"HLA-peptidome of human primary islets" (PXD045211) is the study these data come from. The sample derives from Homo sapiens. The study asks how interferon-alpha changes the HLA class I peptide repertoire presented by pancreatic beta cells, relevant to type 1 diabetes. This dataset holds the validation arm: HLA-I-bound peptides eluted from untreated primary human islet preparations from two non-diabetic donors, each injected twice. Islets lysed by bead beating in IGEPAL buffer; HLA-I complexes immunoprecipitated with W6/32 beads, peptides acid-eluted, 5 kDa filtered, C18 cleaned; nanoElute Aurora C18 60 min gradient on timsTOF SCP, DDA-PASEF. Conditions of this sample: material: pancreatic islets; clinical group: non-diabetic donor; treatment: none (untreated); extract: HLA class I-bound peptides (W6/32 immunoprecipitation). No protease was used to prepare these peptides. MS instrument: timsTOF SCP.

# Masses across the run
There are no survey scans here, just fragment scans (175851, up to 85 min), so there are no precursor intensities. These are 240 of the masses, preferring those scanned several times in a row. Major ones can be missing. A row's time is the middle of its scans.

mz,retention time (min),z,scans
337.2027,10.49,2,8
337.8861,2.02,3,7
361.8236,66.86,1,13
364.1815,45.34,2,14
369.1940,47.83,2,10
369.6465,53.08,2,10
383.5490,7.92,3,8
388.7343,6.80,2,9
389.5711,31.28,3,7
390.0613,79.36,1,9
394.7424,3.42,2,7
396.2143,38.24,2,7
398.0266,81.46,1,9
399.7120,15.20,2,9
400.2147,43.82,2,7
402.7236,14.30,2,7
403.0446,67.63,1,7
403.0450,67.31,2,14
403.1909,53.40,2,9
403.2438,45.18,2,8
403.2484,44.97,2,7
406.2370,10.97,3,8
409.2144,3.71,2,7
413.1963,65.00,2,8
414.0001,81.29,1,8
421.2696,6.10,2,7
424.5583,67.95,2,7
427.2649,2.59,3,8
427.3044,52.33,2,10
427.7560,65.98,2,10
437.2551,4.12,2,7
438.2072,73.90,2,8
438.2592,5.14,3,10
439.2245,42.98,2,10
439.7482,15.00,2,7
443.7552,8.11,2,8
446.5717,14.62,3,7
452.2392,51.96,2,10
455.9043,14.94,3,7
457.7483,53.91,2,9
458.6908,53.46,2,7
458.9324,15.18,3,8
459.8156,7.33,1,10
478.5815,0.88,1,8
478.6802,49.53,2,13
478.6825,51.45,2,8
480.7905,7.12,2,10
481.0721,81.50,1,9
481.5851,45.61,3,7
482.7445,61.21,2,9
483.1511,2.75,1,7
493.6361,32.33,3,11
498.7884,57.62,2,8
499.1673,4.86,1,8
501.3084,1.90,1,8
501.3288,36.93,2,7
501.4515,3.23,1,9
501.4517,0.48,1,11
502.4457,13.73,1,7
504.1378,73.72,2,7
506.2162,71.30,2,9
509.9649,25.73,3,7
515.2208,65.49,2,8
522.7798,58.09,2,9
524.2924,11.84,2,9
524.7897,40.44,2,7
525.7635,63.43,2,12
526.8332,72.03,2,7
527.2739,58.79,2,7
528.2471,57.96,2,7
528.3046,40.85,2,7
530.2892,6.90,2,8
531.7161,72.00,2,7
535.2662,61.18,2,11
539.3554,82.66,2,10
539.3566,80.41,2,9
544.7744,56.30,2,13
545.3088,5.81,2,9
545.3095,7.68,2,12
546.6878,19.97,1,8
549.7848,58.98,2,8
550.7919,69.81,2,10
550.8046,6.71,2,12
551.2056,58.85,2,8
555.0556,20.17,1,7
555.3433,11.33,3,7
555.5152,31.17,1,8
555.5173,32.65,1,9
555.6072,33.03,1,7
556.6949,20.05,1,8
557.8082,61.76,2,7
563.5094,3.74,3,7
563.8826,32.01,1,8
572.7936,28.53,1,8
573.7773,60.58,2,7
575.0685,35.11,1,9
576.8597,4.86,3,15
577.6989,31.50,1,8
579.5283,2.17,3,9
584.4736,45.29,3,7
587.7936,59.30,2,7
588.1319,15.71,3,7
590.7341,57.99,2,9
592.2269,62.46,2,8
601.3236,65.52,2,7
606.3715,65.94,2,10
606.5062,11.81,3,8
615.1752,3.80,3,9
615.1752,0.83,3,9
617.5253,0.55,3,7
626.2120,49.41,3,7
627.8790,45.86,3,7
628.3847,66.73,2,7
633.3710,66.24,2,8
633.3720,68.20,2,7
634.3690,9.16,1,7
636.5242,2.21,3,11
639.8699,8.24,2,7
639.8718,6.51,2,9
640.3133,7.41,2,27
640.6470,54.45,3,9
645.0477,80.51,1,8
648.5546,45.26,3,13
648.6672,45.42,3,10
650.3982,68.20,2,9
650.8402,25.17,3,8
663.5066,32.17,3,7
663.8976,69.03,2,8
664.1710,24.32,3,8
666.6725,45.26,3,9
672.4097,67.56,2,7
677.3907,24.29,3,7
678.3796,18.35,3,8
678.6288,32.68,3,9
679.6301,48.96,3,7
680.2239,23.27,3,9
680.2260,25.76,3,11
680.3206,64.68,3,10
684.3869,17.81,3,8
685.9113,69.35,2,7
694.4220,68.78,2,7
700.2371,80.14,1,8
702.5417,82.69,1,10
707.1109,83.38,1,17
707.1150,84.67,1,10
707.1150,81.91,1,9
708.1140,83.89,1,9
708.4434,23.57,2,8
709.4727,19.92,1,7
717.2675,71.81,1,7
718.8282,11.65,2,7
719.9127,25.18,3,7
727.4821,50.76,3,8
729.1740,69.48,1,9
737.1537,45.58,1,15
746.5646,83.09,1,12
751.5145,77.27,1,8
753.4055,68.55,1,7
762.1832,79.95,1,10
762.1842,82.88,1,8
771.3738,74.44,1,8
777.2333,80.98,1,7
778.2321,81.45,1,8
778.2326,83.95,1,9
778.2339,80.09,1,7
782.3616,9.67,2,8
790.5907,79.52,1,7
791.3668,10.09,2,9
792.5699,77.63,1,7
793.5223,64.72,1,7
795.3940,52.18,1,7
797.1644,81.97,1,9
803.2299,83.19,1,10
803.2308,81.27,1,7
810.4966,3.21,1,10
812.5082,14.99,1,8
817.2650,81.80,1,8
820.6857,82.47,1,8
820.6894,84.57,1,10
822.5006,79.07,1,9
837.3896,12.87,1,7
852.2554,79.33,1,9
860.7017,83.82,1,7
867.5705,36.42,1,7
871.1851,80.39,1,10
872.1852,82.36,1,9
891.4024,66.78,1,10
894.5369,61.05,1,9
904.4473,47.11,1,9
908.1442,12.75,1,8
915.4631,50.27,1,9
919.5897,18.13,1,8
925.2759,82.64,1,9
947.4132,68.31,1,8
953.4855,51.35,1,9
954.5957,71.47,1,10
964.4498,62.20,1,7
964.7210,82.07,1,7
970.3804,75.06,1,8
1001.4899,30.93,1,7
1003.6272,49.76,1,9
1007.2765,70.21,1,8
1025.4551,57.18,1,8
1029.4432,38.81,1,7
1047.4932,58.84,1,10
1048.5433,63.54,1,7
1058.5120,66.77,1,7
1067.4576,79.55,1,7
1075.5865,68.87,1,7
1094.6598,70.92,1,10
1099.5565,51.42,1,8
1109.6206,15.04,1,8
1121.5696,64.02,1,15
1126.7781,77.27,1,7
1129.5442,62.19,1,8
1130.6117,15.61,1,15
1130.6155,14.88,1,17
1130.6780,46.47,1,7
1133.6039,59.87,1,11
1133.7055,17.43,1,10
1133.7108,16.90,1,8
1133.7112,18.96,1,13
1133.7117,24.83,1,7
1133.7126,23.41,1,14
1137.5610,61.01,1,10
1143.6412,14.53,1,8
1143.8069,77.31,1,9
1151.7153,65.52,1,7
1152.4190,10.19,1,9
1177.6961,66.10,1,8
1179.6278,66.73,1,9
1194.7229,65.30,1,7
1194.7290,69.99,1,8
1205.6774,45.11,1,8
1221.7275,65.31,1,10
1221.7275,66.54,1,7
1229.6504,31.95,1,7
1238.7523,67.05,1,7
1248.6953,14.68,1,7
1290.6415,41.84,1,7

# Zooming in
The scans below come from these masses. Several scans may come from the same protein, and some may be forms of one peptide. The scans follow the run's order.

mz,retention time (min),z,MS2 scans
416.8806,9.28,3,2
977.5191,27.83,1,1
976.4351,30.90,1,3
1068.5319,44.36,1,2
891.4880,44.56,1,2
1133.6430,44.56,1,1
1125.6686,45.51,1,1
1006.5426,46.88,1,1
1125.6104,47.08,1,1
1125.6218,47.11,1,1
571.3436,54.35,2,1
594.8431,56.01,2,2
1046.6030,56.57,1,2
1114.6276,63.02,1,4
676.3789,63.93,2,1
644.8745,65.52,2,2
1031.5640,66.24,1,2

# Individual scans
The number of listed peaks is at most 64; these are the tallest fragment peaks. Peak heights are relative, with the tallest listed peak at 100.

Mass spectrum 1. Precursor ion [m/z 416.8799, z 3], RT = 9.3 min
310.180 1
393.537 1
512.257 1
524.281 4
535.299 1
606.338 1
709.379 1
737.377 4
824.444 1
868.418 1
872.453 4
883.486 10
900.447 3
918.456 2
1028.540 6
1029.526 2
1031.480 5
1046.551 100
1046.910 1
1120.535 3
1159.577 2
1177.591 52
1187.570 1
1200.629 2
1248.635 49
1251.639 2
ID: AMYSRKAMYK
Posterior probability: 99%
Fragment annotation:
310.180 1 y2
393.537 1 none
512.257 1 y4
524.281 4 none
535.299 1 internal YSRK
606.338 1 none
709.379 1 a6
737.377 4 b6
824.444 1 none
868.418 1 none
872.453 4 none
883.486 10 y7
900.447 3 none
918.456 2 none
1028.540 6 y8-H2O
1029.526 2 y8-NH3
1031.480 5 none
1046.551 100 y8
1046.910 1 none
1120.535 3 none
1159.577 2 y9-H2O
1177.591 52 y9
1187.570 1 none
1200.629 2 none
1248.635 49 prec
1251.639 2 none

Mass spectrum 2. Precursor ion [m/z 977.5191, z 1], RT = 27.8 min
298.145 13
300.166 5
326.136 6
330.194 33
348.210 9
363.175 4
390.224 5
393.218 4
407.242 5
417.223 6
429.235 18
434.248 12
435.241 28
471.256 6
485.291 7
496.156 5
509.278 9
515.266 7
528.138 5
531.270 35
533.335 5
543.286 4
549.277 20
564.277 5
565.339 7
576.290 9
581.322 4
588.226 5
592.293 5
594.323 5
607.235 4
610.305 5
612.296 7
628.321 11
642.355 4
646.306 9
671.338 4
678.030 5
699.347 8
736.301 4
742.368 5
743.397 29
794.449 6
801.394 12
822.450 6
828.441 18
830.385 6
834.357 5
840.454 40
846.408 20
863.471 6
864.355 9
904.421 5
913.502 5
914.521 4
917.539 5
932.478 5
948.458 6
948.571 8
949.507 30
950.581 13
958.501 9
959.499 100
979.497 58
ID: HPLSNPAEL
Posterior probability: 99%
Fragment annotation:
298.145 13 internal PAE
300.166 5 none
326.136 6 none
330.194 33 none
348.210 9 b3
363.175 4 none
390.224 5 none
393.218 4 none
407.242 5 a4
417.223 6 b4-H2O
429.235 18 y4
434.248 12 none
435.241 28 b4
471.256 6 none
485.291 7 none
496.156 5 none
509.278 9 internal PLSNP
515.266 7 none
528.138 5 none
531.270 35 b5-H2O
533.335 5 none
543.286 4 y5
549.277 20 b5
564.277 5 none
565.339 7 none
576.290 9 none
581.322 4 none
588.226 5 none
592.293 5 none
594.323 5 none
607.235 4 none
610.305 5 none
612.296 7 y6-H2O
628.321 11 b6-H2O
642.355 4 none
646.306 9 b6
671.338 4 none
678.030 5 none
699.347 8 b7-H2O
736.301 4 none
742.368 5 none
743.397 29 y7
794.449 6 none
801.394 12 none
822.450 6 y8-H2O
828.441 18 none
830.385 6 none
834.357 5 none
840.454 40 y8
846.408 20 b8
863.471 6 none
864.355 9 none
904.421 5 none
913.502 5 none
914.521 4 none
917.539 5 none
932.478 5 none
948.458 6 none
948.571 8 none
949.507 30 none
950.581 13 none
958.501 9 none
959.499 100 prec-H2O
979.497 58 none

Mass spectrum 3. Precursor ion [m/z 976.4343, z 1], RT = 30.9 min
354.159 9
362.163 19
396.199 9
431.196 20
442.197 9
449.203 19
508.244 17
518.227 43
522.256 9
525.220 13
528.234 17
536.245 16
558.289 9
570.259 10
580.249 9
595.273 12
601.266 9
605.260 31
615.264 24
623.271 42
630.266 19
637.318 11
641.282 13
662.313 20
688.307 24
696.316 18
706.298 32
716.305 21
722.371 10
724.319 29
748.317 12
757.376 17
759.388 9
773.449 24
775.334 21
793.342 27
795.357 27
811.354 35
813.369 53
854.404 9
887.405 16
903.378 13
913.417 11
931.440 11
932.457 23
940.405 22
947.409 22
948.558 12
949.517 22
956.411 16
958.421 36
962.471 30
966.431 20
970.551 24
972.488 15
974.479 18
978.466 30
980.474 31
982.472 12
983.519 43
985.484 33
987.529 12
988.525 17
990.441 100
ID: YPTSSSTSF
Posterior probability: 99%
Fragment annotation:
354.159 9 none
362.163 19 none
396.199 9 none
431.196 20 b4-H2O
442.197 9 none
449.203 19 b4
508.244 17 a5
518.227 43 b5-H2O
522.256 9 none
525.220 13 none
528.234 17 y5
536.245 16 b5
558.289 9 none
570.259 10 none
580.249 9 none
595.273 12 a6
601.266 9 none
605.260 31 b6-H2O
615.264 24 y6
623.271 42 b6
630.266 19 none
637.318 11 none
641.282 13 none
662.313 20 none
688.307 24 none
696.316 18 a7
706.298 32 b7-H2O
716.305 21 y7
722.371 10 none
724.319 29 b7
748.317 12 none
757.376 17 none
759.388 9 none
773.449 24 none
775.334 21 none
793.342 27 b8-H2O
795.357 27 y8-H2O
811.354 35 b8
813.369 53 y8
854.404 9 none
887.405 16 none
903.378 13 none
913.417 11 none
931.440 11 none
932.457 23 none
940.405 22 none
947.409 22 none
948.558 12 none
949.517 22 none
956.411 16 none
958.421 36 prec-H2O
962.471 30 none
966.431 20 none
970.551 24 none
972.488 15 none
974.479 18 none
978.466 30 none
980.474 31 none
982.472 12 none
983.519 43 none
985.484 33 none
987.529 12 none
988.525 17 none
990.441 100 none

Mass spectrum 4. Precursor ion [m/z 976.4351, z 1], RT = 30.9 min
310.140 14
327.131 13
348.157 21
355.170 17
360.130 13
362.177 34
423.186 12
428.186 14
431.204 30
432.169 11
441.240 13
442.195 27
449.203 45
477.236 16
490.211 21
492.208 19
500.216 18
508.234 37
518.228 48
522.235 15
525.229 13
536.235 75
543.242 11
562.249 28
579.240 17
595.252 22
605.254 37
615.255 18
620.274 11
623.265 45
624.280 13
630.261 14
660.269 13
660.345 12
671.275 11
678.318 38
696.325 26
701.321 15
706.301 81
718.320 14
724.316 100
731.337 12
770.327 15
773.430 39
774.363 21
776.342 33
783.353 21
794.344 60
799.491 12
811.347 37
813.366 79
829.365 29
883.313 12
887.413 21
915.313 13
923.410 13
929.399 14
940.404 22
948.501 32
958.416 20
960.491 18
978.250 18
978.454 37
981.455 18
Same precursor as scan 3 and at about the same time. The peaks in common include that scan's b4, b5, b6, b7, b8, y6 and y8.
ID: YPTSSSTSF
Posterior probability: 99%
Fragment annotation:
310.140 14 none
327.131 13 none
348.157 21 none
355.170 17 none
360.130 13 none
362.177 34 b3
423.186 12 y4-H2O
428.186 14 none
431.204 30 none
432.169 11 none
441.240 13 none
442.195 27 none
449.203 45 b4
477.236 16 none
490.211 21 none
492.208 19 none
500.216 18 none
508.234 37 a5
518.228 48 b5-H2O
522.235 15 none
525.229 13 none
536.235 75 b5
543.242 11 none
562.249 28 none
579.240 17 none
595.252 22 none
605.254 37 b6-H2O
615.255 18 y6
620.274 11 none
623.265 45 b6
624.280 13 none
630.261 14 none
660.269 13 none
660.345 12 none
671.275 11 none
678.318 38 none
696.325 26 a7
701.321 15 none
706.301 81 b7-H2O
718.320 14 none
724.316 100 b7
731.337 12 none
770.327 15 none
773.430 39 none
774.363 21 none
776.342 33 none
783.353 21 a8
794.344 60 none
799.491 12 none
811.347 37 b8
813.366 79 y8
829.365 29 none
883.313 12 none
887.413 21 none
915.313 13 none
923.410 13 none
929.399 14 none
940.404 22 none
948.501 32 none
958.416 20 prec-H2O
960.491 18 none
978.250 18 none
978.454 37 none
981.455 18 none

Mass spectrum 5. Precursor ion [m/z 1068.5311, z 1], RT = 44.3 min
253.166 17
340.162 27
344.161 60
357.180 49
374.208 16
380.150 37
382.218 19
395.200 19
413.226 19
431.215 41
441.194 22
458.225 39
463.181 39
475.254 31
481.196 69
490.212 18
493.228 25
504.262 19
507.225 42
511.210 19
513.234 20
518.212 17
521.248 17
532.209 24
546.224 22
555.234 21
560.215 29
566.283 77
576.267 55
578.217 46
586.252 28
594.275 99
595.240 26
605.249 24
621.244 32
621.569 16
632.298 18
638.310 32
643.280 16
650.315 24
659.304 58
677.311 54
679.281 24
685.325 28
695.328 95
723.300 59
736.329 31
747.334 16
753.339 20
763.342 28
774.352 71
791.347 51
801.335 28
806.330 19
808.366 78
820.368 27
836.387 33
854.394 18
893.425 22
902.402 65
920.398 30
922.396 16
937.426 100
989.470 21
ID: TLTDYTNQL
Posterior probability: 99%
Fragment annotation:
253.166 17 none
340.162 27 none
344.161 60 internal TNQ
357.180 49 none
374.208 16 y3
380.150 37 internal TDY
382.218 19 none
395.200 19 none
413.226 19 none
431.215 41 b4
441.194 22 none
458.225 39 y4-NH3
463.181 39 none
475.254 31 y4
481.196 69 internal TDYT
490.212 18 none
493.228 25 internal LTDY
504.262 19 none
507.225 42 internal YTNQ
511.210 19 none
513.234 20 none
518.212 17 none
521.248 17 none
532.209 24 none
546.224 22 none
555.234 21 none
560.215 29 none
566.283 77 a5
576.267 55 b5-H2O
578.217 46 none
586.252 28 none
594.275 99 b5
595.240 26 none
605.249 24 none
621.244 32 none
621.569 16 none
632.298 18 none
638.310 32 y5
643.280 16 none
650.315 24 none
659.304 58 none
677.311 54 b6-H2O
679.281 24 none
685.325 28 none
695.328 95 b6
723.300 59 none
736.329 31 y6-NH3
747.334 16 none
753.339 20 y6
763.342 28 none
774.352 71 none
791.347 51 b7-H2O
801.335 28 none
806.330 19 none
808.366 78 none
820.368 27 none
836.387 33 y7-H2O
854.394 18 y7
893.425 22 none
902.402 65 none
920.398 30 b8-NH3
922.396 16 none
937.426 100 b8
989.470 21 none

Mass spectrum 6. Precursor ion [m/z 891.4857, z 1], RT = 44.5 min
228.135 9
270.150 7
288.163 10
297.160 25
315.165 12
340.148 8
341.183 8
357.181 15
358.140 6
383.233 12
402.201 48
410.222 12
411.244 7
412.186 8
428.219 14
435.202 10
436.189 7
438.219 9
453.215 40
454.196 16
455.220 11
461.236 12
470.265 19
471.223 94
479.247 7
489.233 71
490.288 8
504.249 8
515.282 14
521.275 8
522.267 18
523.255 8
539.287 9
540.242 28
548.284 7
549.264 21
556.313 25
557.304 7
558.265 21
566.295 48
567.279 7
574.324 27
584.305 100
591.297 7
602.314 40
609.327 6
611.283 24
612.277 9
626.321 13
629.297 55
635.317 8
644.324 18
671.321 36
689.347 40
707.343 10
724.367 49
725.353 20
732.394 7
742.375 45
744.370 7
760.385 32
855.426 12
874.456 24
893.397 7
ID: SSINSISAL
Posterior probability: 80%
Next best: SNISSLSLA (confidence 10%); LSNSLSSAI (confidence 5%)
Fragment annotation, assuming the first:
228.135 9 internal IN
270.150 7 none
288.163 10 none
297.160 25 internal SIN-H2O
315.165 12 internal SIN
340.148 8 none
341.183 8 none
357.181 15 none
358.140 6 none
383.233 12 none
402.201 48 b4
410.222 12 none
411.244 7 none
412.186 8 none
428.219 14 none
435.202 10 none
436.189 7 none
438.219 9 none
453.215 40 none
454.196 16 none
455.220 11 none
461.236 12 a5
470.265 19 none
471.223 94 b5-H2O
479.247 7 none
489.233 71 b5
490.288 8 y5
504.249 8 none
515.282 14 none
521.275 8 none
522.267 18 none
523.255 8 none
539.287 9 none
540.242 28 none
548.284 7 none
549.264 21 none
556.313 25 none
557.304 7 none
558.265 21 none
566.295 48 none
567.279 7 none
574.324 27 a6
584.305 100 b6-H2O
591.297 7 none
602.314 40 b6
609.327 6 none
611.283 24 none
612.277 9 none
626.321 13 none
629.297 55 none
635.317 8 none
644.324 18 none
671.321 36 none
689.347 40 b7
707.343 10 none
724.367 49 none
725.353 20 none
732.394 7 a8
742.375 45 b8-H2O
744.370 7 none
760.385 32 b8
855.426 12 none
874.456 24 prec-NH3
893.397 7 none

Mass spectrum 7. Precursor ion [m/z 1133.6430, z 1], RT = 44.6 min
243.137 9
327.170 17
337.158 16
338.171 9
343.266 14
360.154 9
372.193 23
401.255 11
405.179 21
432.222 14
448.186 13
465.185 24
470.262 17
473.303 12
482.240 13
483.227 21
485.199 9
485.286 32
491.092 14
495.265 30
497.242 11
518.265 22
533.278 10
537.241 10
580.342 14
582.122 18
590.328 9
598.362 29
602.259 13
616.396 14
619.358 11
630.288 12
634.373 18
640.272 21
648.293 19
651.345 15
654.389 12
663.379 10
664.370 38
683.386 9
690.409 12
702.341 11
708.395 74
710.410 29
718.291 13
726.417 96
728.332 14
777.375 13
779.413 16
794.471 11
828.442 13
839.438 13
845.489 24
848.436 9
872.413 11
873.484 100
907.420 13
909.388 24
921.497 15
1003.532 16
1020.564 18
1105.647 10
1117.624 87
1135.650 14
ID: LLQDKQFEL
Posterior probability: 95%
Fragment annotation:
243.137 9 y2-H2O
327.170 17 none
337.158 16 none
338.171 9 none
343.266 14 none
360.154 9 none
372.193 23 internal QDK
401.255 11 none
405.179 21 internal QFE
432.222 14 none
448.186 13 none
465.185 24 none
470.262 17 b4
473.303 12 none
482.240 13 none
483.227 21 none
485.199 9 none
485.286 32 none
491.092 14 none
495.265 30 none
497.242 11 none
518.265 22 y4-H2O
533.278 10 internal KQFE
537.241 10 none
580.342 14 b5-H2O
582.122 18 none
590.328 9 none
598.362 29 b5
602.259 13 none
616.396 14 none
619.358 11 none
630.288 12 none
634.373 18 none
640.272 21 none
648.293 19 none
651.345 15 none
654.389 12 none
663.379 10 none
664.370 38 y5
683.386 9 none
690.409 12 none
702.341 11 none
708.395 74 b6-H2O
710.410 29 none
718.291 13 none
726.417 96 b6
728.332 14 none
777.375 13 none
779.413 16 y6
794.471 11 none
828.442 13 none
839.438 13 none
845.489 24 a7
848.436 9 none
872.413 11 none
873.484 100 b7
907.420 13 none
909.388 24 none
921.497 15 none
1003.532 16 y8-NH3
1020.564 18 y8
1105.647 10 none
1117.624 87 none
1135.650 14 none

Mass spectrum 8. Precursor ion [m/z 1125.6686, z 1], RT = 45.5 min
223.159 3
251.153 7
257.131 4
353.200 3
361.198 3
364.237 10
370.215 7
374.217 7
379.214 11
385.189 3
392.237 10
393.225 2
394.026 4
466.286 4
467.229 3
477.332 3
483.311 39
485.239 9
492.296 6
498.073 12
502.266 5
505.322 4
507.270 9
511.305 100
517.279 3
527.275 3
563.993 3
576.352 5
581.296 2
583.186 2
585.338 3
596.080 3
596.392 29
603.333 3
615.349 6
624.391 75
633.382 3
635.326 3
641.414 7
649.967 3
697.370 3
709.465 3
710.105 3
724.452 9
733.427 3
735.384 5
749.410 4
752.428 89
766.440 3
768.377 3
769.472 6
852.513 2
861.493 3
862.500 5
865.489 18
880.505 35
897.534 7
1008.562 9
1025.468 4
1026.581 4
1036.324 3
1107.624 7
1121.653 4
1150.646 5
ID: FLLHIQQQV
Posterior probability: 90%
Fragment annotation:
223.159 3 internal LH-CO
251.153 7 internal LH
257.131 4 none
353.200 3 none
361.198 3 none
364.237 10 internal LLH
370.215 7 internal IQQ
374.217 7 none
379.214 11 internal HIQ
385.189 3 internal QQQ
392.237 10 none
393.225 2 none
394.026 4 none
466.286 4 none
467.229 3 none
477.332 3 none
483.311 39 a4
485.239 9 y4-NH3
492.296 6 internal LHIQ
498.073 12 none
502.266 5 y4
505.322 4 none
507.270 9 internal HIQQ
511.305 100 b4
517.279 3 none
527.275 3 none
563.993 3 none
576.352 5 none
581.296 2 none
583.186 2 none
585.338 3 none
596.080 3 none
596.392 29 a5
603.333 3 none
615.349 6 y5
624.391 75 b5
633.382 3 none
635.326 3 none
641.414 7 none
649.967 3 none
697.370 3 none
709.465 3 none
710.105 3 none
724.452 9 none
733.427 3 none
735.384 5 y6-NH3
749.410 4 none
752.428 89 none
766.440 3 none
768.377 3 none
769.472 6 none
852.513 2 a7
861.493 3 none
862.500 5 b7-H2O
865.489 18 y7
880.505 35 b7
897.534 7 none
1008.562 9 b8
1025.468 4 none
1026.581 4 none
1036.324 3 none
1107.624 7 prec-H2O
1121.653 4 none
1150.646 5 none

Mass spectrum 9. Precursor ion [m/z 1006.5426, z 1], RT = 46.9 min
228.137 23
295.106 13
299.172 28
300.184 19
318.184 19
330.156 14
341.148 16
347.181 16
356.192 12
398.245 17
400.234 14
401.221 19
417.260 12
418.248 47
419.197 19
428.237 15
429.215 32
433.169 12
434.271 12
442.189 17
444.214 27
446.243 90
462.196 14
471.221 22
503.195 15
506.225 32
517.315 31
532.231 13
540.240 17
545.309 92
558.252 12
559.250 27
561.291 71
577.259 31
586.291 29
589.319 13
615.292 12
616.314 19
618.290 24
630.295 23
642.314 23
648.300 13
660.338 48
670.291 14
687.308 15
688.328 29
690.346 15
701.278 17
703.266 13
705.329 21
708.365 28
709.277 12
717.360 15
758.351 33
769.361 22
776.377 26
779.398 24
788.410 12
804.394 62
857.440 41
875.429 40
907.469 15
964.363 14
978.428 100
ID: VQAFVDGSAI
Posterior probability: 99%
Fragment annotation:
228.137 23 b2
295.106 13 none
299.172 28 b3
300.184 19 none
318.184 19 internal AFV
330.156 14 none
341.148 16 none
347.181 16 none
356.192 12 none
398.245 17 none
400.234 14 none
401.221 19 none
417.260 12 none
418.248 47 a4
419.197 19 internal FVDG
428.237 15 none
429.215 32 none
433.169 12 none
434.271 12 none
442.189 17 none
444.214 27 y5-H2O
446.243 90 b4
462.196 14 none
471.221 22 none
503.195 15 none
506.225 32 none
517.315 31 a5
532.231 13 none
540.240 17 none
545.309 92 b5
558.252 12 none
559.250 27 none
561.291 71 y6
577.259 31 none
586.291 29 none
589.319 13 none
615.292 12 none
616.314 19 none
618.290 24 none
630.295 23 none
642.314 23 none
648.300 13 none
660.338 48 b6
670.291 14 none
687.308 15 none
688.328 29 none
690.346 15 y7-H2O
701.278 17 none
703.266 13 none
705.329 21 none
708.365 28 y7
709.277 12 none
717.360 15 b7
758.351 33 none
769.361 22 none
776.377 26 none
779.398 24 y8
788.410 12 none
804.394 62 b8
857.440 41 none
875.429 40 b9
907.469 15 none
964.363 14 none
978.428 100 none

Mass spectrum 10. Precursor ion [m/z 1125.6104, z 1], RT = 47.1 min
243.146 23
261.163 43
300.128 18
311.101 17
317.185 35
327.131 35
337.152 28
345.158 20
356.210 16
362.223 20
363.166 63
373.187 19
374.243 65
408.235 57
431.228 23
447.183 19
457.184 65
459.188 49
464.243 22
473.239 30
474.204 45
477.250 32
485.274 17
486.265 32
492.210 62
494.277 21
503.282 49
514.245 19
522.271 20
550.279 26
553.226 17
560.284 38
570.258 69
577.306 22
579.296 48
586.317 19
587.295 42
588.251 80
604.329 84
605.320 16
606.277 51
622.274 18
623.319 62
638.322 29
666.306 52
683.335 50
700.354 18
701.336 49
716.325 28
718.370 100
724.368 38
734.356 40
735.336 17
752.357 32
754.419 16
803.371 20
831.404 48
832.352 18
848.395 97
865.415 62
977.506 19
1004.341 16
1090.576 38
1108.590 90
ID: FLFNTENKL
Posterior probability: 99%
Fragment annotation:
243.146 23 internal NK
261.163 43 b2
300.128 18 none
311.101 17 none
317.185 35 none
327.131 35 none
337.152 28 none
345.158 20 internal FNT-H2O
356.210 16 none
362.223 20 none
363.166 63 internal FNT
373.187 19 none
374.243 65 y3
408.235 57 b3
431.228 23 none
447.183 19 none
457.184 65 none
459.188 49 internal NTEN
464.243 22 none
473.239 30 internal TENK
474.204 45 none
477.250 32 none
485.274 17 y4-H2O
486.265 32 y4-NH3
492.210 62 internal FNTE
494.277 21 a4
503.282 49 y4
514.245 19 none
522.271 20 b4
550.279 26 none
553.226 17 none
560.284 38 none
570.258 69 none
577.306 22 none
579.296 48 none
586.317 19 y5-H2O
587.295 42 y5-NH3
588.251 80 none
604.329 84 y5
605.320 16 b5-H2O
606.277 51 b5-NH3
622.274 18 none
623.319 62 b5
638.322 29 none
666.306 52 none
683.335 50 none
700.354 18 y6-H2O
701.336 49 y6-NH3
716.325 28 none
718.370 100 y6
724.368 38 a6
734.356 40 b6-H2O
735.336 17 b6-NH3
752.357 32 b6
754.419 16 none
803.371 20 none
831.404 48 none
832.352 18 none
848.395 97 b7-H2O
865.415 62 none
977.506 19 none
1004.341 16 none
1090.576 38 none
1108.590 90 prec-NH3

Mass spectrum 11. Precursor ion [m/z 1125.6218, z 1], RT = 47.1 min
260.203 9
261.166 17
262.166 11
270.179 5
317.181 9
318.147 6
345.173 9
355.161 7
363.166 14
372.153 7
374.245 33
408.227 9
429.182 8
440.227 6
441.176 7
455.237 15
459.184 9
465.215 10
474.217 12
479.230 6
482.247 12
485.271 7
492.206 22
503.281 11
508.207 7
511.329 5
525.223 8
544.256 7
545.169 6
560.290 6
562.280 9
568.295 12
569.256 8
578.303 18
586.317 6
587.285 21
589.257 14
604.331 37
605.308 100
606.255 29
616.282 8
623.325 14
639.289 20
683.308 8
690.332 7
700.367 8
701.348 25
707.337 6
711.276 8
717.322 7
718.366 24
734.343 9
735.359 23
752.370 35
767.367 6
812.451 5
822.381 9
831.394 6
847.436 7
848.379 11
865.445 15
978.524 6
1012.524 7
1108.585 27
Same precursor as scan 10 and at about the same time. Recurring here: that scan's b2, b3, b5, b6, y3, y4, y5 and y6.
ID: FLFNTENKL
Posterior probability: 90%
Fragment annotation:
260.203 9 y2
261.166 17 b2
262.166 11 none
270.179 5 none
317.181 9 none
318.147 6 none
345.173 9 none
355.161 7 none
363.166 14 internal FNT
372.153 7 none
374.245 33 y3
408.227 9 b3
429.182 8 none
440.227 6 none
441.176 7 none
455.237 15 none
459.184 9 internal NTEN
465.215 10 none
474.217 12 none
479.230 6 none
482.247 12 none
485.271 7 y4-H2O
492.206 22 internal FNTE
503.281 11 y4
508.207 7 none
511.329 5 none
525.223 8 none
544.256 7 none
545.169 6 none
560.290 6 none
562.280 9 none
568.295 12 none
569.256 8 none
578.303 18 none
586.317 6 y5-H2O
587.285 21 y5-NH3
589.257 14 none
604.331 37 y5
605.308 100 b5-H2O
606.255 29 none
616.282 8 none
623.325 14 b5
639.289 20 none
683.308 8 none
690.332 7 none
700.367 8 y6-H2O
701.348 25 y6-NH3
707.337 6 none
711.276 8 none
717.322 7 none
718.366 24 y6
734.343 9 b6-H2O
735.359 23 b6-NH3
752.370 35 b6
767.367 6 none
812.451 5 none
822.381 9 none
831.394 6 none
847.436 7 y7-H2O
848.379 11 b7-H2O
865.445 15 y7
978.524 6 y8
1012.524 7 none
1108.585 27 prec-NH3

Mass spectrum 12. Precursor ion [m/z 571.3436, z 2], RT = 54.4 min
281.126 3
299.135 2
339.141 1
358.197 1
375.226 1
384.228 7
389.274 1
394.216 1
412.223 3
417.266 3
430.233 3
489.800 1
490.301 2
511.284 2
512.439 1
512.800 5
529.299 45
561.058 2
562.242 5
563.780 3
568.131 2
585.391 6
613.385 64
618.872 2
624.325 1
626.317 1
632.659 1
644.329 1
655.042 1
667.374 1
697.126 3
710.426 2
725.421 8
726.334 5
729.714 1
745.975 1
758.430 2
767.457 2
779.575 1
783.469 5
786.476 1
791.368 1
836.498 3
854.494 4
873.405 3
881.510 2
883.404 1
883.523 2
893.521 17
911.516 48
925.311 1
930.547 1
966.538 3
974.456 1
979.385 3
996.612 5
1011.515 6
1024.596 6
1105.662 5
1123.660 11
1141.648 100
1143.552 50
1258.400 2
ID: RLFPVPGSGLV
Posterior probability: 99%
Fragment annotation:
281.126 3 none
299.135 2 internal PGSG
339.141 1 none
358.197 1 none
375.226 1 y4
384.228 7 b7++
389.274 1 a3
394.216 1 none
412.223 3 internal PGSGL
417.266 3 b3
430.233 3 none
489.800 1 none
490.301 2 none
511.284 2 y6-H2O
512.439 1 none
512.800 5 b10++
529.299 45 y6
561.058 2 none
562.242 5 none
563.780 3 none
568.131 2 none
585.391 6 a5
613.385 64 b5
618.872 2 none
624.325 1 none
626.317 1 none
632.659 1 none
644.329 1 none
655.042 1 none
667.374 1 none
697.126 3 none
710.426 2 b6
725.421 8 y8
726.334 5 none
729.714 1 none
745.975 1 none
758.430 2 none
767.457 2 b7
779.575 1 none
783.469 5 none
786.476 1 none
791.368 1 none
836.498 3 b8-H2O
854.494 4 b8
873.405 3 none
881.510 2 none
883.404 1 none
883.523 2 a9
893.521 17 b9-H2O
911.516 48 b9
925.311 1 none
930.547 1 none
966.538 3 none
974.456 1 none
979.385 3 none
996.612 5 a10
1011.515 6 none
1024.596 6 b10
1105.662 5 none
1123.660 11 none
1141.648 100 none
1143.552 50 none
1258.400 2 none

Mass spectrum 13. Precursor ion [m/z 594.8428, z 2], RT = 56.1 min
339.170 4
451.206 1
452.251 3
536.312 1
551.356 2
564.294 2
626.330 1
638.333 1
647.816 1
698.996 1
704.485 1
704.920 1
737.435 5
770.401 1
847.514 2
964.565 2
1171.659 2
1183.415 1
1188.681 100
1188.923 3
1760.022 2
ID: [Gln->pyro-Glu]-QINLWKIYK
Posterior probability: 90%
Fragment annotation:
339.170 4 b3
451.206 1 none
452.251 3 b4
536.312 1 none
551.356 2 y4
564.294 2 none
626.330 1 none
638.333 1 b5
647.816 1 none
698.996 1 none
704.485 1 none
704.920 1 none
737.435 5 y5
770.401 1 none
847.514 2 none
964.565 2 y7
1171.659 2 none
1183.415 1 none
1188.681 100 prec
1188.923 3 none
1760.022 2 none

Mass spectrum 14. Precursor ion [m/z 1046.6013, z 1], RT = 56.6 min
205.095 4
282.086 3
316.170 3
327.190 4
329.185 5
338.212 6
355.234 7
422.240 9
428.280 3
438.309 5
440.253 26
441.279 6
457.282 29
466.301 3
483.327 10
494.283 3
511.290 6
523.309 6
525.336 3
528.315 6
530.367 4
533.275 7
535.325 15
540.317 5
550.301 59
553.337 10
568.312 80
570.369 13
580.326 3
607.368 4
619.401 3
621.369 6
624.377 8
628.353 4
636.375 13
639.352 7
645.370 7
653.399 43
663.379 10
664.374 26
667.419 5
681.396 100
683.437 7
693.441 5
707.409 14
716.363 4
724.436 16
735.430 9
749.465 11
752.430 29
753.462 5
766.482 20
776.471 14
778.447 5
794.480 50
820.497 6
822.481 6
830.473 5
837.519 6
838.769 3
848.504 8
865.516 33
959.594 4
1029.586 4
ID: [Gln->pyro-Glu]-QLSKQLLAY
Posterior probability: 99%
Fragment annotation:
205.095 4 none
282.086 3 none
316.170 3 none
327.190 4 none
329.185 5 none
338.212 6 none
355.234 7 internal QLL
422.240 9 b4-H2O
428.280 3 none
438.309 5 none
440.253 26 b4
441.279 6 none
457.282 29 internal LSKQ
466.301 3 none
483.327 10 internal KQLL
494.283 3 none
511.290 6 none
523.309 6 none
525.336 3 none
528.315 6 none
530.367 4 none
533.275 7 none
535.325 15 none
540.317 5 a5
550.301 59 b5-H2O
553.337 10 none
568.312 80 b5
570.369 13 none
580.326 3 none
607.368 4 none
619.401 3 none
621.369 6 none
624.377 8 none
628.353 4 none
636.375 13 none
639.352 7 none
645.370 7 none
653.399 43 a6
663.379 10 b6-H2O
664.374 26 b6-NH3
667.419 5 none
681.396 100 b6
683.437 7 none
693.441 5 none
707.409 14 none
716.363 4 none
724.436 16 none
735.430 9 none
749.465 11 none
752.430 29 none
753.462 5 none
766.482 20 a7
776.471 14 b7-H2O
778.447 5 none
794.480 50 b7
820.497 6 none
822.481 6 y7
830.473 5 none
837.519 6 a8
838.769 3 none
848.504 8 none
865.516 33 b8
959.594 4 none
1029.586 4 none

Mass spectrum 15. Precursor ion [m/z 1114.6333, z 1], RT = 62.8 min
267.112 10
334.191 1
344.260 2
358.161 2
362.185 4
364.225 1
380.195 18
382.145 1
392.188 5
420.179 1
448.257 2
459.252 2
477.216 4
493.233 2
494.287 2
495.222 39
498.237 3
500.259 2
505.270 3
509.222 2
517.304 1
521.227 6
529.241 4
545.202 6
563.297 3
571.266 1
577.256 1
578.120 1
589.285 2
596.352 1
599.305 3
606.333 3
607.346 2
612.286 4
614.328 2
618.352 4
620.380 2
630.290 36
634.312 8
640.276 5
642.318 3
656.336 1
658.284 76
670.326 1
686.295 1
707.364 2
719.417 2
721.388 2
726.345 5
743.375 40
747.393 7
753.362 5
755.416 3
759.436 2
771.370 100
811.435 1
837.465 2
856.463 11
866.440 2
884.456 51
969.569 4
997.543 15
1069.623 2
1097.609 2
ID: HEIDYILLV
Posterior probability: 99%
Fragment annotation:
267.112 10 b2
334.191 1 none
344.260 2 y3
358.161 2 internal EID
362.185 4 none
364.225 1 none
380.195 18 b3
382.145 1 none
392.188 5 internal IDY
420.179 1 none
448.257 2 none
459.252 2 none
477.216 4 b4-H2O
493.233 2 none
494.287 2 none
495.222 39 b4
498.237 3 none
500.259 2 none
505.270 3 internal IDYI
509.222 2 none
517.304 1 none
521.227 6 internal EIDY
529.241 4 none
545.202 6 none
563.297 3 none
571.266 1 none
577.256 1 none
578.120 1 none
589.285 2 none
596.352 1 none
599.305 3 none
606.333 3 none
607.346 2 none
612.286 4 none
614.328 2 none
618.352 4 none
620.380 2 none
630.290 36 a5
634.312 8 none
640.276 5 b5-H2O
642.318 3 none
656.336 1 none
658.284 76 b5
670.326 1 none
686.295 1 none
707.364 2 none
719.417 2 none
721.388 2 none
726.345 5 none
743.375 40 a6
747.393 7 none
753.362 5 b6-H2O
755.416 3 none
759.436 2 none
771.370 100 b6
811.435 1 none
837.465 2 none
856.463 11 a7
866.440 2 b7-H2O
884.456 51 b7
969.569 4 none
997.543 15 b8
1069.623 2 none
1097.609 2 prec-NH3

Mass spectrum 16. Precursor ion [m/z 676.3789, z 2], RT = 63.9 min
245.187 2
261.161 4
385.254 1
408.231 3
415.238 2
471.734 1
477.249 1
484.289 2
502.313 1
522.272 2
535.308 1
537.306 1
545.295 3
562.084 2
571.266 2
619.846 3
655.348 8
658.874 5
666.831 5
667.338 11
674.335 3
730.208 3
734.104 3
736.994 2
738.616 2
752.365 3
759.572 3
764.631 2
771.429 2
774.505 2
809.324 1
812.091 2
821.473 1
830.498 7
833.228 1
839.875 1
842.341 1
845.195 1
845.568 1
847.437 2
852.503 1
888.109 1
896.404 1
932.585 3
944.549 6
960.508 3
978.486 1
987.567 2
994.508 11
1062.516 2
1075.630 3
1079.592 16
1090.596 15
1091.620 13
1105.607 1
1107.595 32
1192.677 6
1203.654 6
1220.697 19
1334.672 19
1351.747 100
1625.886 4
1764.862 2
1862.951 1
Relative to scan 11, this peptide measures about 226.13 Da heavier. The peaks in common include that scan's b2, b3 and b6.
ID: FLFNTENKLLL
Posterior probability: 90%
Fragment annotation:
245.187 2 y2
261.161 4 b2
385.254 1 none
408.231 3 b3
415.238 2 none
471.734 1 none
477.249 1 none
484.289 2 none
502.313 1 none
522.272 2 b4
535.308 1 none
537.306 1 y9-H2O++
545.295 3 b9-H2O++
562.084 2 none
571.266 2 none
619.846 3 none
655.348 8 none
658.874 5 none
666.831 5 none
667.338 11 none
674.335 3 none
730.208 3 none
734.104 3 none
736.994 2 none
738.616 2 none
752.365 3 b6
759.572 3 none
764.631 2 none
771.429 2 none
774.505 2 none
809.324 1 none
812.091 2 none
821.473 1 none
830.498 7 y7
833.228 1 none
839.875 1 none
842.341 1 none
845.195 1 none
845.568 1 none
847.437 2 none
852.503 1 none
888.109 1 none
896.404 1 none
932.585 3 none
944.549 6 y8
960.508 3 none
978.486 1 none
987.567 2 none
994.508 11 b8
1062.516 2 none
1075.630 3 none
1079.592 16 a9
1090.596 15 none
1091.620 13 y9
1105.607 1 none
1107.595 32 b9
1192.677 6 none
1203.654 6 b10-NH3
1220.697 19 none
1334.672 19 none
1351.747 100 none
1625.886 4 none
1764.862 2 none
1862.951 1 none

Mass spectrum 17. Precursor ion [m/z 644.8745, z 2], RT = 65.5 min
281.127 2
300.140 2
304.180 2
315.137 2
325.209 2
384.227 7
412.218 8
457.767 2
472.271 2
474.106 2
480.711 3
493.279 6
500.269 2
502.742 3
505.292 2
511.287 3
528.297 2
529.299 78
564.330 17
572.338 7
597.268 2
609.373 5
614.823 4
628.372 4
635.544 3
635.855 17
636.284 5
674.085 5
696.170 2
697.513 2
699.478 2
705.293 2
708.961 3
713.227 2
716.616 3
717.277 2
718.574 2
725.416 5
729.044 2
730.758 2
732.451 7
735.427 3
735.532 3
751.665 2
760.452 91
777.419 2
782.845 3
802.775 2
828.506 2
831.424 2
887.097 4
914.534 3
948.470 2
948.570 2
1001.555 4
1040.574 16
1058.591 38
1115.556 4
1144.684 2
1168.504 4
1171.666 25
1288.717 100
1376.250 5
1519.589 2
Compared with scan 12, the neutral mass is about 147.06 Da heavier. The peaks in common include scan 12's y6 and y8. Moved by the same mass, divided by the ion's charge: scan 12's b3 to 564.330 (b4 here), b5 to 760.452 (b6 here), b7 to 914.534 (b8 here), b7++ to 457.767 (b8++ here), b8 to 1001.555 (b9 here).
ID: FRLFPVPGSGLV
Posterior probability: 99%
Fragment annotation:
281.127 2 none
300.140 2 none
304.180 2 b2
315.137 2 none
325.209 2 none
384.227 7 none
412.218 8 internal PGSGL
457.767 2 b8++
472.271 2 none
474.106 2 none
480.711 3 none
493.279 6 none
500.269 2 none
502.742 3 none
505.292 2 none
511.287 3 y6-H2O
528.297 2 none
529.299 78 y6
564.330 17 b4
572.338 7 none
597.268 2 none
609.373 5 none
614.823 4 none
628.372 4 y7
635.544 3 none
635.855 17 prec-H2O++
636.284 5 none
674.085 5 none
696.170 2 none
697.513 2 none
699.478 2 none
705.293 2 none
708.961 3 none
713.227 2 none
716.616 3 none
717.277 2 none
718.574 2 none
725.416 5 y8
729.044 2 none
730.758 2 none
732.451 7 a6
735.427 3 none
735.532 3 none
751.665 2 none
760.452 91 b6
777.419 2 none
782.845 3 none
802.775 2 none
828.506 2 none
831.424 2 none
887.097 4 none
914.534 3 b8
948.470 2 none
948.570 2 none
1001.555 4 b9
1040.574 16 b10-H2O
1058.591 38 b10
1115.556 4 none
1144.684 2 none
1168.504 4 none
1171.666 25 b11
1288.717 100 none
1376.250 5 none
1519.589 2 none

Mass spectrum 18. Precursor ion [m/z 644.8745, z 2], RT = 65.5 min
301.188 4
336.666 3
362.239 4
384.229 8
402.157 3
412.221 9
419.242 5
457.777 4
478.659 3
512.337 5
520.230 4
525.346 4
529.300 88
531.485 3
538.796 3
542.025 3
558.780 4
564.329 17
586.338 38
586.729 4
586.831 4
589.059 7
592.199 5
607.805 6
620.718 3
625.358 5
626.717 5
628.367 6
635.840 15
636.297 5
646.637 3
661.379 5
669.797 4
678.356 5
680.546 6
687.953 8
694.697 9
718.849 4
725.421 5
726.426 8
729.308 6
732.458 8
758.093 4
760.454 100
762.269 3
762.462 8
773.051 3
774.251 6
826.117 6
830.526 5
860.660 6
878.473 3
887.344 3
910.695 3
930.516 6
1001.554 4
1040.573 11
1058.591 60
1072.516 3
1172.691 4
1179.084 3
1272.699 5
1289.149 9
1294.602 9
The same precursor as scan 17 and at about the same time. Shared peaks include scan 17's b4, b6, b8++, b9, b10, y6, y7 and y8.
ID: FRLFPVPGSGLV
Posterior probability: 99%
Fragment annotation:
301.188 4 none
336.666 3 none
362.239 4 none
384.229 8 none
402.157 3 none
412.221 9 internal PGSGL
419.242 5 none
457.777 4 b8++
478.659 3 none
512.337 5 none
520.230 4 none
525.346 4 none
529.300 88 y6
531.485 3 none
538.796 3 none
542.025 3 none
558.780 4 none
564.329 17 b4
586.338 38 b11++
586.729 4 none
586.831 4 b11++ isotope
589.059 7 none
592.199 5 none
607.805 6 none
620.718 3 none
625.358 5 none
626.717 5 none
628.367 6 y7
635.840 15 none
636.297 5 none
646.637 3 none
661.379 5 b5
669.797 4 none
678.356 5 none
680.546 6 none
687.953 8 none
694.697 9 none
718.849 4 none
725.421 5 y8
726.426 8 none
729.308 6 none
732.458 8 a6
758.093 4 none
760.454 100 b6
762.269 3 none
762.462 8 none
773.051 3 none
774.251 6 none
826.117 6 none
830.526 5 none
860.660 6 none
878.473 3 none
887.344 3 none
910.695 3 none
930.516 6 none
1001.554 4 b9
1040.573 11 b10-H2O
1058.591 60 b10
1072.516 3 none
1172.691 4 none
1179.084 3 none
1272.699 5 none
1289.149 9 none
1294.602 9 none

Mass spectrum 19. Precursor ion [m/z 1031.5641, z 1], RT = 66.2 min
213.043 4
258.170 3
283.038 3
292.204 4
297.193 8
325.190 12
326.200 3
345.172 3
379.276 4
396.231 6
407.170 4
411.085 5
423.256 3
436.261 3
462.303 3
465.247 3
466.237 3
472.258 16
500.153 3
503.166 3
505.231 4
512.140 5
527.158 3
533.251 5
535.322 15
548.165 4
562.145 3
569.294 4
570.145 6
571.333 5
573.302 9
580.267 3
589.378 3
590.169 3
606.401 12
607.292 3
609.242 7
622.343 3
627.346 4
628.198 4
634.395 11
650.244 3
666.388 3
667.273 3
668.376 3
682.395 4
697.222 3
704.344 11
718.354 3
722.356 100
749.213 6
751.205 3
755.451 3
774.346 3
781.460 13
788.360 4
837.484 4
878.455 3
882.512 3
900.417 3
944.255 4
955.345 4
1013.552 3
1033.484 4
ID: VPIPAGVFTM
Posterior probability: 99%
Fragment annotation:
213.043 4 none
258.170 3 none
283.038 3 none
292.204 4 none
297.193 8 none
325.190 12 internal PAGV
326.200 3 none
345.172 3 none
379.276 4 none
396.231 6 none
407.170 4 none
411.085 5 none
423.256 3 none
436.261 3 internal PIPAG
462.303 3 none
465.247 3 none
466.237 3 none
472.258 16 internal PAGVF
500.153 3 none
503.166 3 none
505.231 4 none
512.140 5 none
527.158 3 none
533.251 5 none
535.322 15 b6
548.165 4 none
562.145 3 none
569.294 4 none
570.145 6 none
571.333 5 none
573.302 9 internal PAGVFT
580.267 3 none
589.378 3 none
590.169 3 none
606.401 12 a7
607.292 3 y6-H2O
609.242 7 none
622.343 3 none
627.346 4 none
628.198 4 none
634.395 11 b7
650.244 3 none
666.388 3 none
667.273 3 none
668.376 3 none
682.395 4 none
697.222 3 none
704.344 11 y7-H2O
718.354 3 none
722.356 100 y7
749.213 6 none
751.205 3 none
755.451 3 none
774.346 3 none
781.460 13 b8
788.360 4 none
837.484 4 none
878.455 3 none
882.512 3 b9
900.417 3 none
944.255 4 none
955.345 4 none
1013.552 3 prec-H2O
1033.484 4 none

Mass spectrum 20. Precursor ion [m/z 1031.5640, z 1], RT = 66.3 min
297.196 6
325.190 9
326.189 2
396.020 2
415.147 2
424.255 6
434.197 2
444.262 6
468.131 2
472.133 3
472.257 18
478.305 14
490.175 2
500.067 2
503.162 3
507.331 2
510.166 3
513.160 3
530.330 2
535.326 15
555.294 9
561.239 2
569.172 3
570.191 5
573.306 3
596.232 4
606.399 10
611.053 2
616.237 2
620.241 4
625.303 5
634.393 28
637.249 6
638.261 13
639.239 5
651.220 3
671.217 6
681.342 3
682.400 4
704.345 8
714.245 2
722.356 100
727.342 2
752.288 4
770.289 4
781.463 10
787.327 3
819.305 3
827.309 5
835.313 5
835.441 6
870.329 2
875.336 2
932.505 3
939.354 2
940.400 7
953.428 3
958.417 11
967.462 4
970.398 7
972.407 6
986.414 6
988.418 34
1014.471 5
Same precursor as scan 19 and at about the same time. Recurring here: scan 19's b6, b7, b8 and y7.
ID: VPIPAGVFTM
Posterior probability: 99%
Fragment annotation:
297.196 6 none
325.190 9 internal PAGV
326.189 2 internal PAGV isotope
396.020 2 none
415.147 2 none
424.255 6 none
434.197 2 none
444.262 6 none
468.131 2 none
472.133 3 none
472.257 18 internal PAGVF
478.305 14 b5
490.175 2 none
500.067 2 none
503.162 3 none
507.331 2 a6
510.166 3 none
513.160 3 none
530.330 2 none
535.326 15 b6
555.294 9 none
561.239 2 none
569.172 3 none
570.191 5 none
573.306 3 internal PAGVFT
596.232 4 none
606.399 10 a7
611.053 2 none
616.237 2 none
620.241 4 none
625.303 5 y6
634.393 28 b7
637.249 6 none
638.261 13 none
639.239 5 none
651.220 3 none
671.217 6 none
681.342 3 none
682.400 4 none
704.345 8 y7-H2O
714.245 2 none
722.356 100 y7
727.342 2 none
752.288 4 none
770.289 4 none
781.463 10 b8
787.327 3 none
819.305 3 none
827.309 5 none
835.313 5 none
835.441 6 y8
870.329 2 none
875.336 2 none
932.505 3 none
939.354 2 none
940.400 7 none
953.428 3 none
958.417 11 none
967.462 4 none
970.398 7 none
972.407 6 none
986.414 6 none
988.418 34 none
1014.471 5 none

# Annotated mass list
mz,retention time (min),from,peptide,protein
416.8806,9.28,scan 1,AMYSRKAMYK,RPL6
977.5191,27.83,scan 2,HPLSNPAEL,IDI1
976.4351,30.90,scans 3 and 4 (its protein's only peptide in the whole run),YPTSSSTSF,EMD (rests on one peptide)
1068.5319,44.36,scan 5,TLTDYTNQL,APPL2
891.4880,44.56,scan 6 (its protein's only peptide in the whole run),SSINSISAL (uncertain),"UGDH, if the peptide is right (rests on one peptide)"
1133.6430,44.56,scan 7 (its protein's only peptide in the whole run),LLQDKQFEL,VPS39 (rests on one peptide)
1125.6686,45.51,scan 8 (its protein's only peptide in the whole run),FLLHIQQQV,SEC24A (rests on one peptide)
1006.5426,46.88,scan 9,VQAFVDGSAI,SPATS2L
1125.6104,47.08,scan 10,FLFNTENKL,IDI1
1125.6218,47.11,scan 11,FLFNTENKL,IDI1
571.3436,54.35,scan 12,RLFPVPGSGLV,LAMP2
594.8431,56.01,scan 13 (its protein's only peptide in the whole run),[Gln->pyro-Glu]-QINLWKIYK,ARID5A (rests on one peptide)
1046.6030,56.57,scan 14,[Gln->pyro-Glu]-QLSKQLLAY,APPL2
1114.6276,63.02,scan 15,HEIDYILLV,IDI1
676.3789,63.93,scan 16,FLFNTENKLLL,IDI1
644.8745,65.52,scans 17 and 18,FRLFPVPGSGLV,LAMP2
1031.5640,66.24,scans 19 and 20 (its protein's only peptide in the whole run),VPIPAGVFTM,SUMF1 (rests on one peptide)

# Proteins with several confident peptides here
- Scans 2, 10, 11, 15 and 16: 4 peptides of Isopentenyl-diphosphate Delta-isomerase 1 (IDI1, Q13907). These scans cover residues 57-67, 88-96 and 147-155 of its 227 residues.
- Scans 5 and 14: 2 peptides of DCC-interacting protein 13-beta (APPL2, Q8NEU8). These scans cover residues 32-40 and 60-68 of its 664 residues.
- Scans 12, 17 and 18: 2 peptides of Lysosome-associated membrane glycoprotein 2 (LAMP2, P13473). These scans cover residues 4-15 of its 410 residues.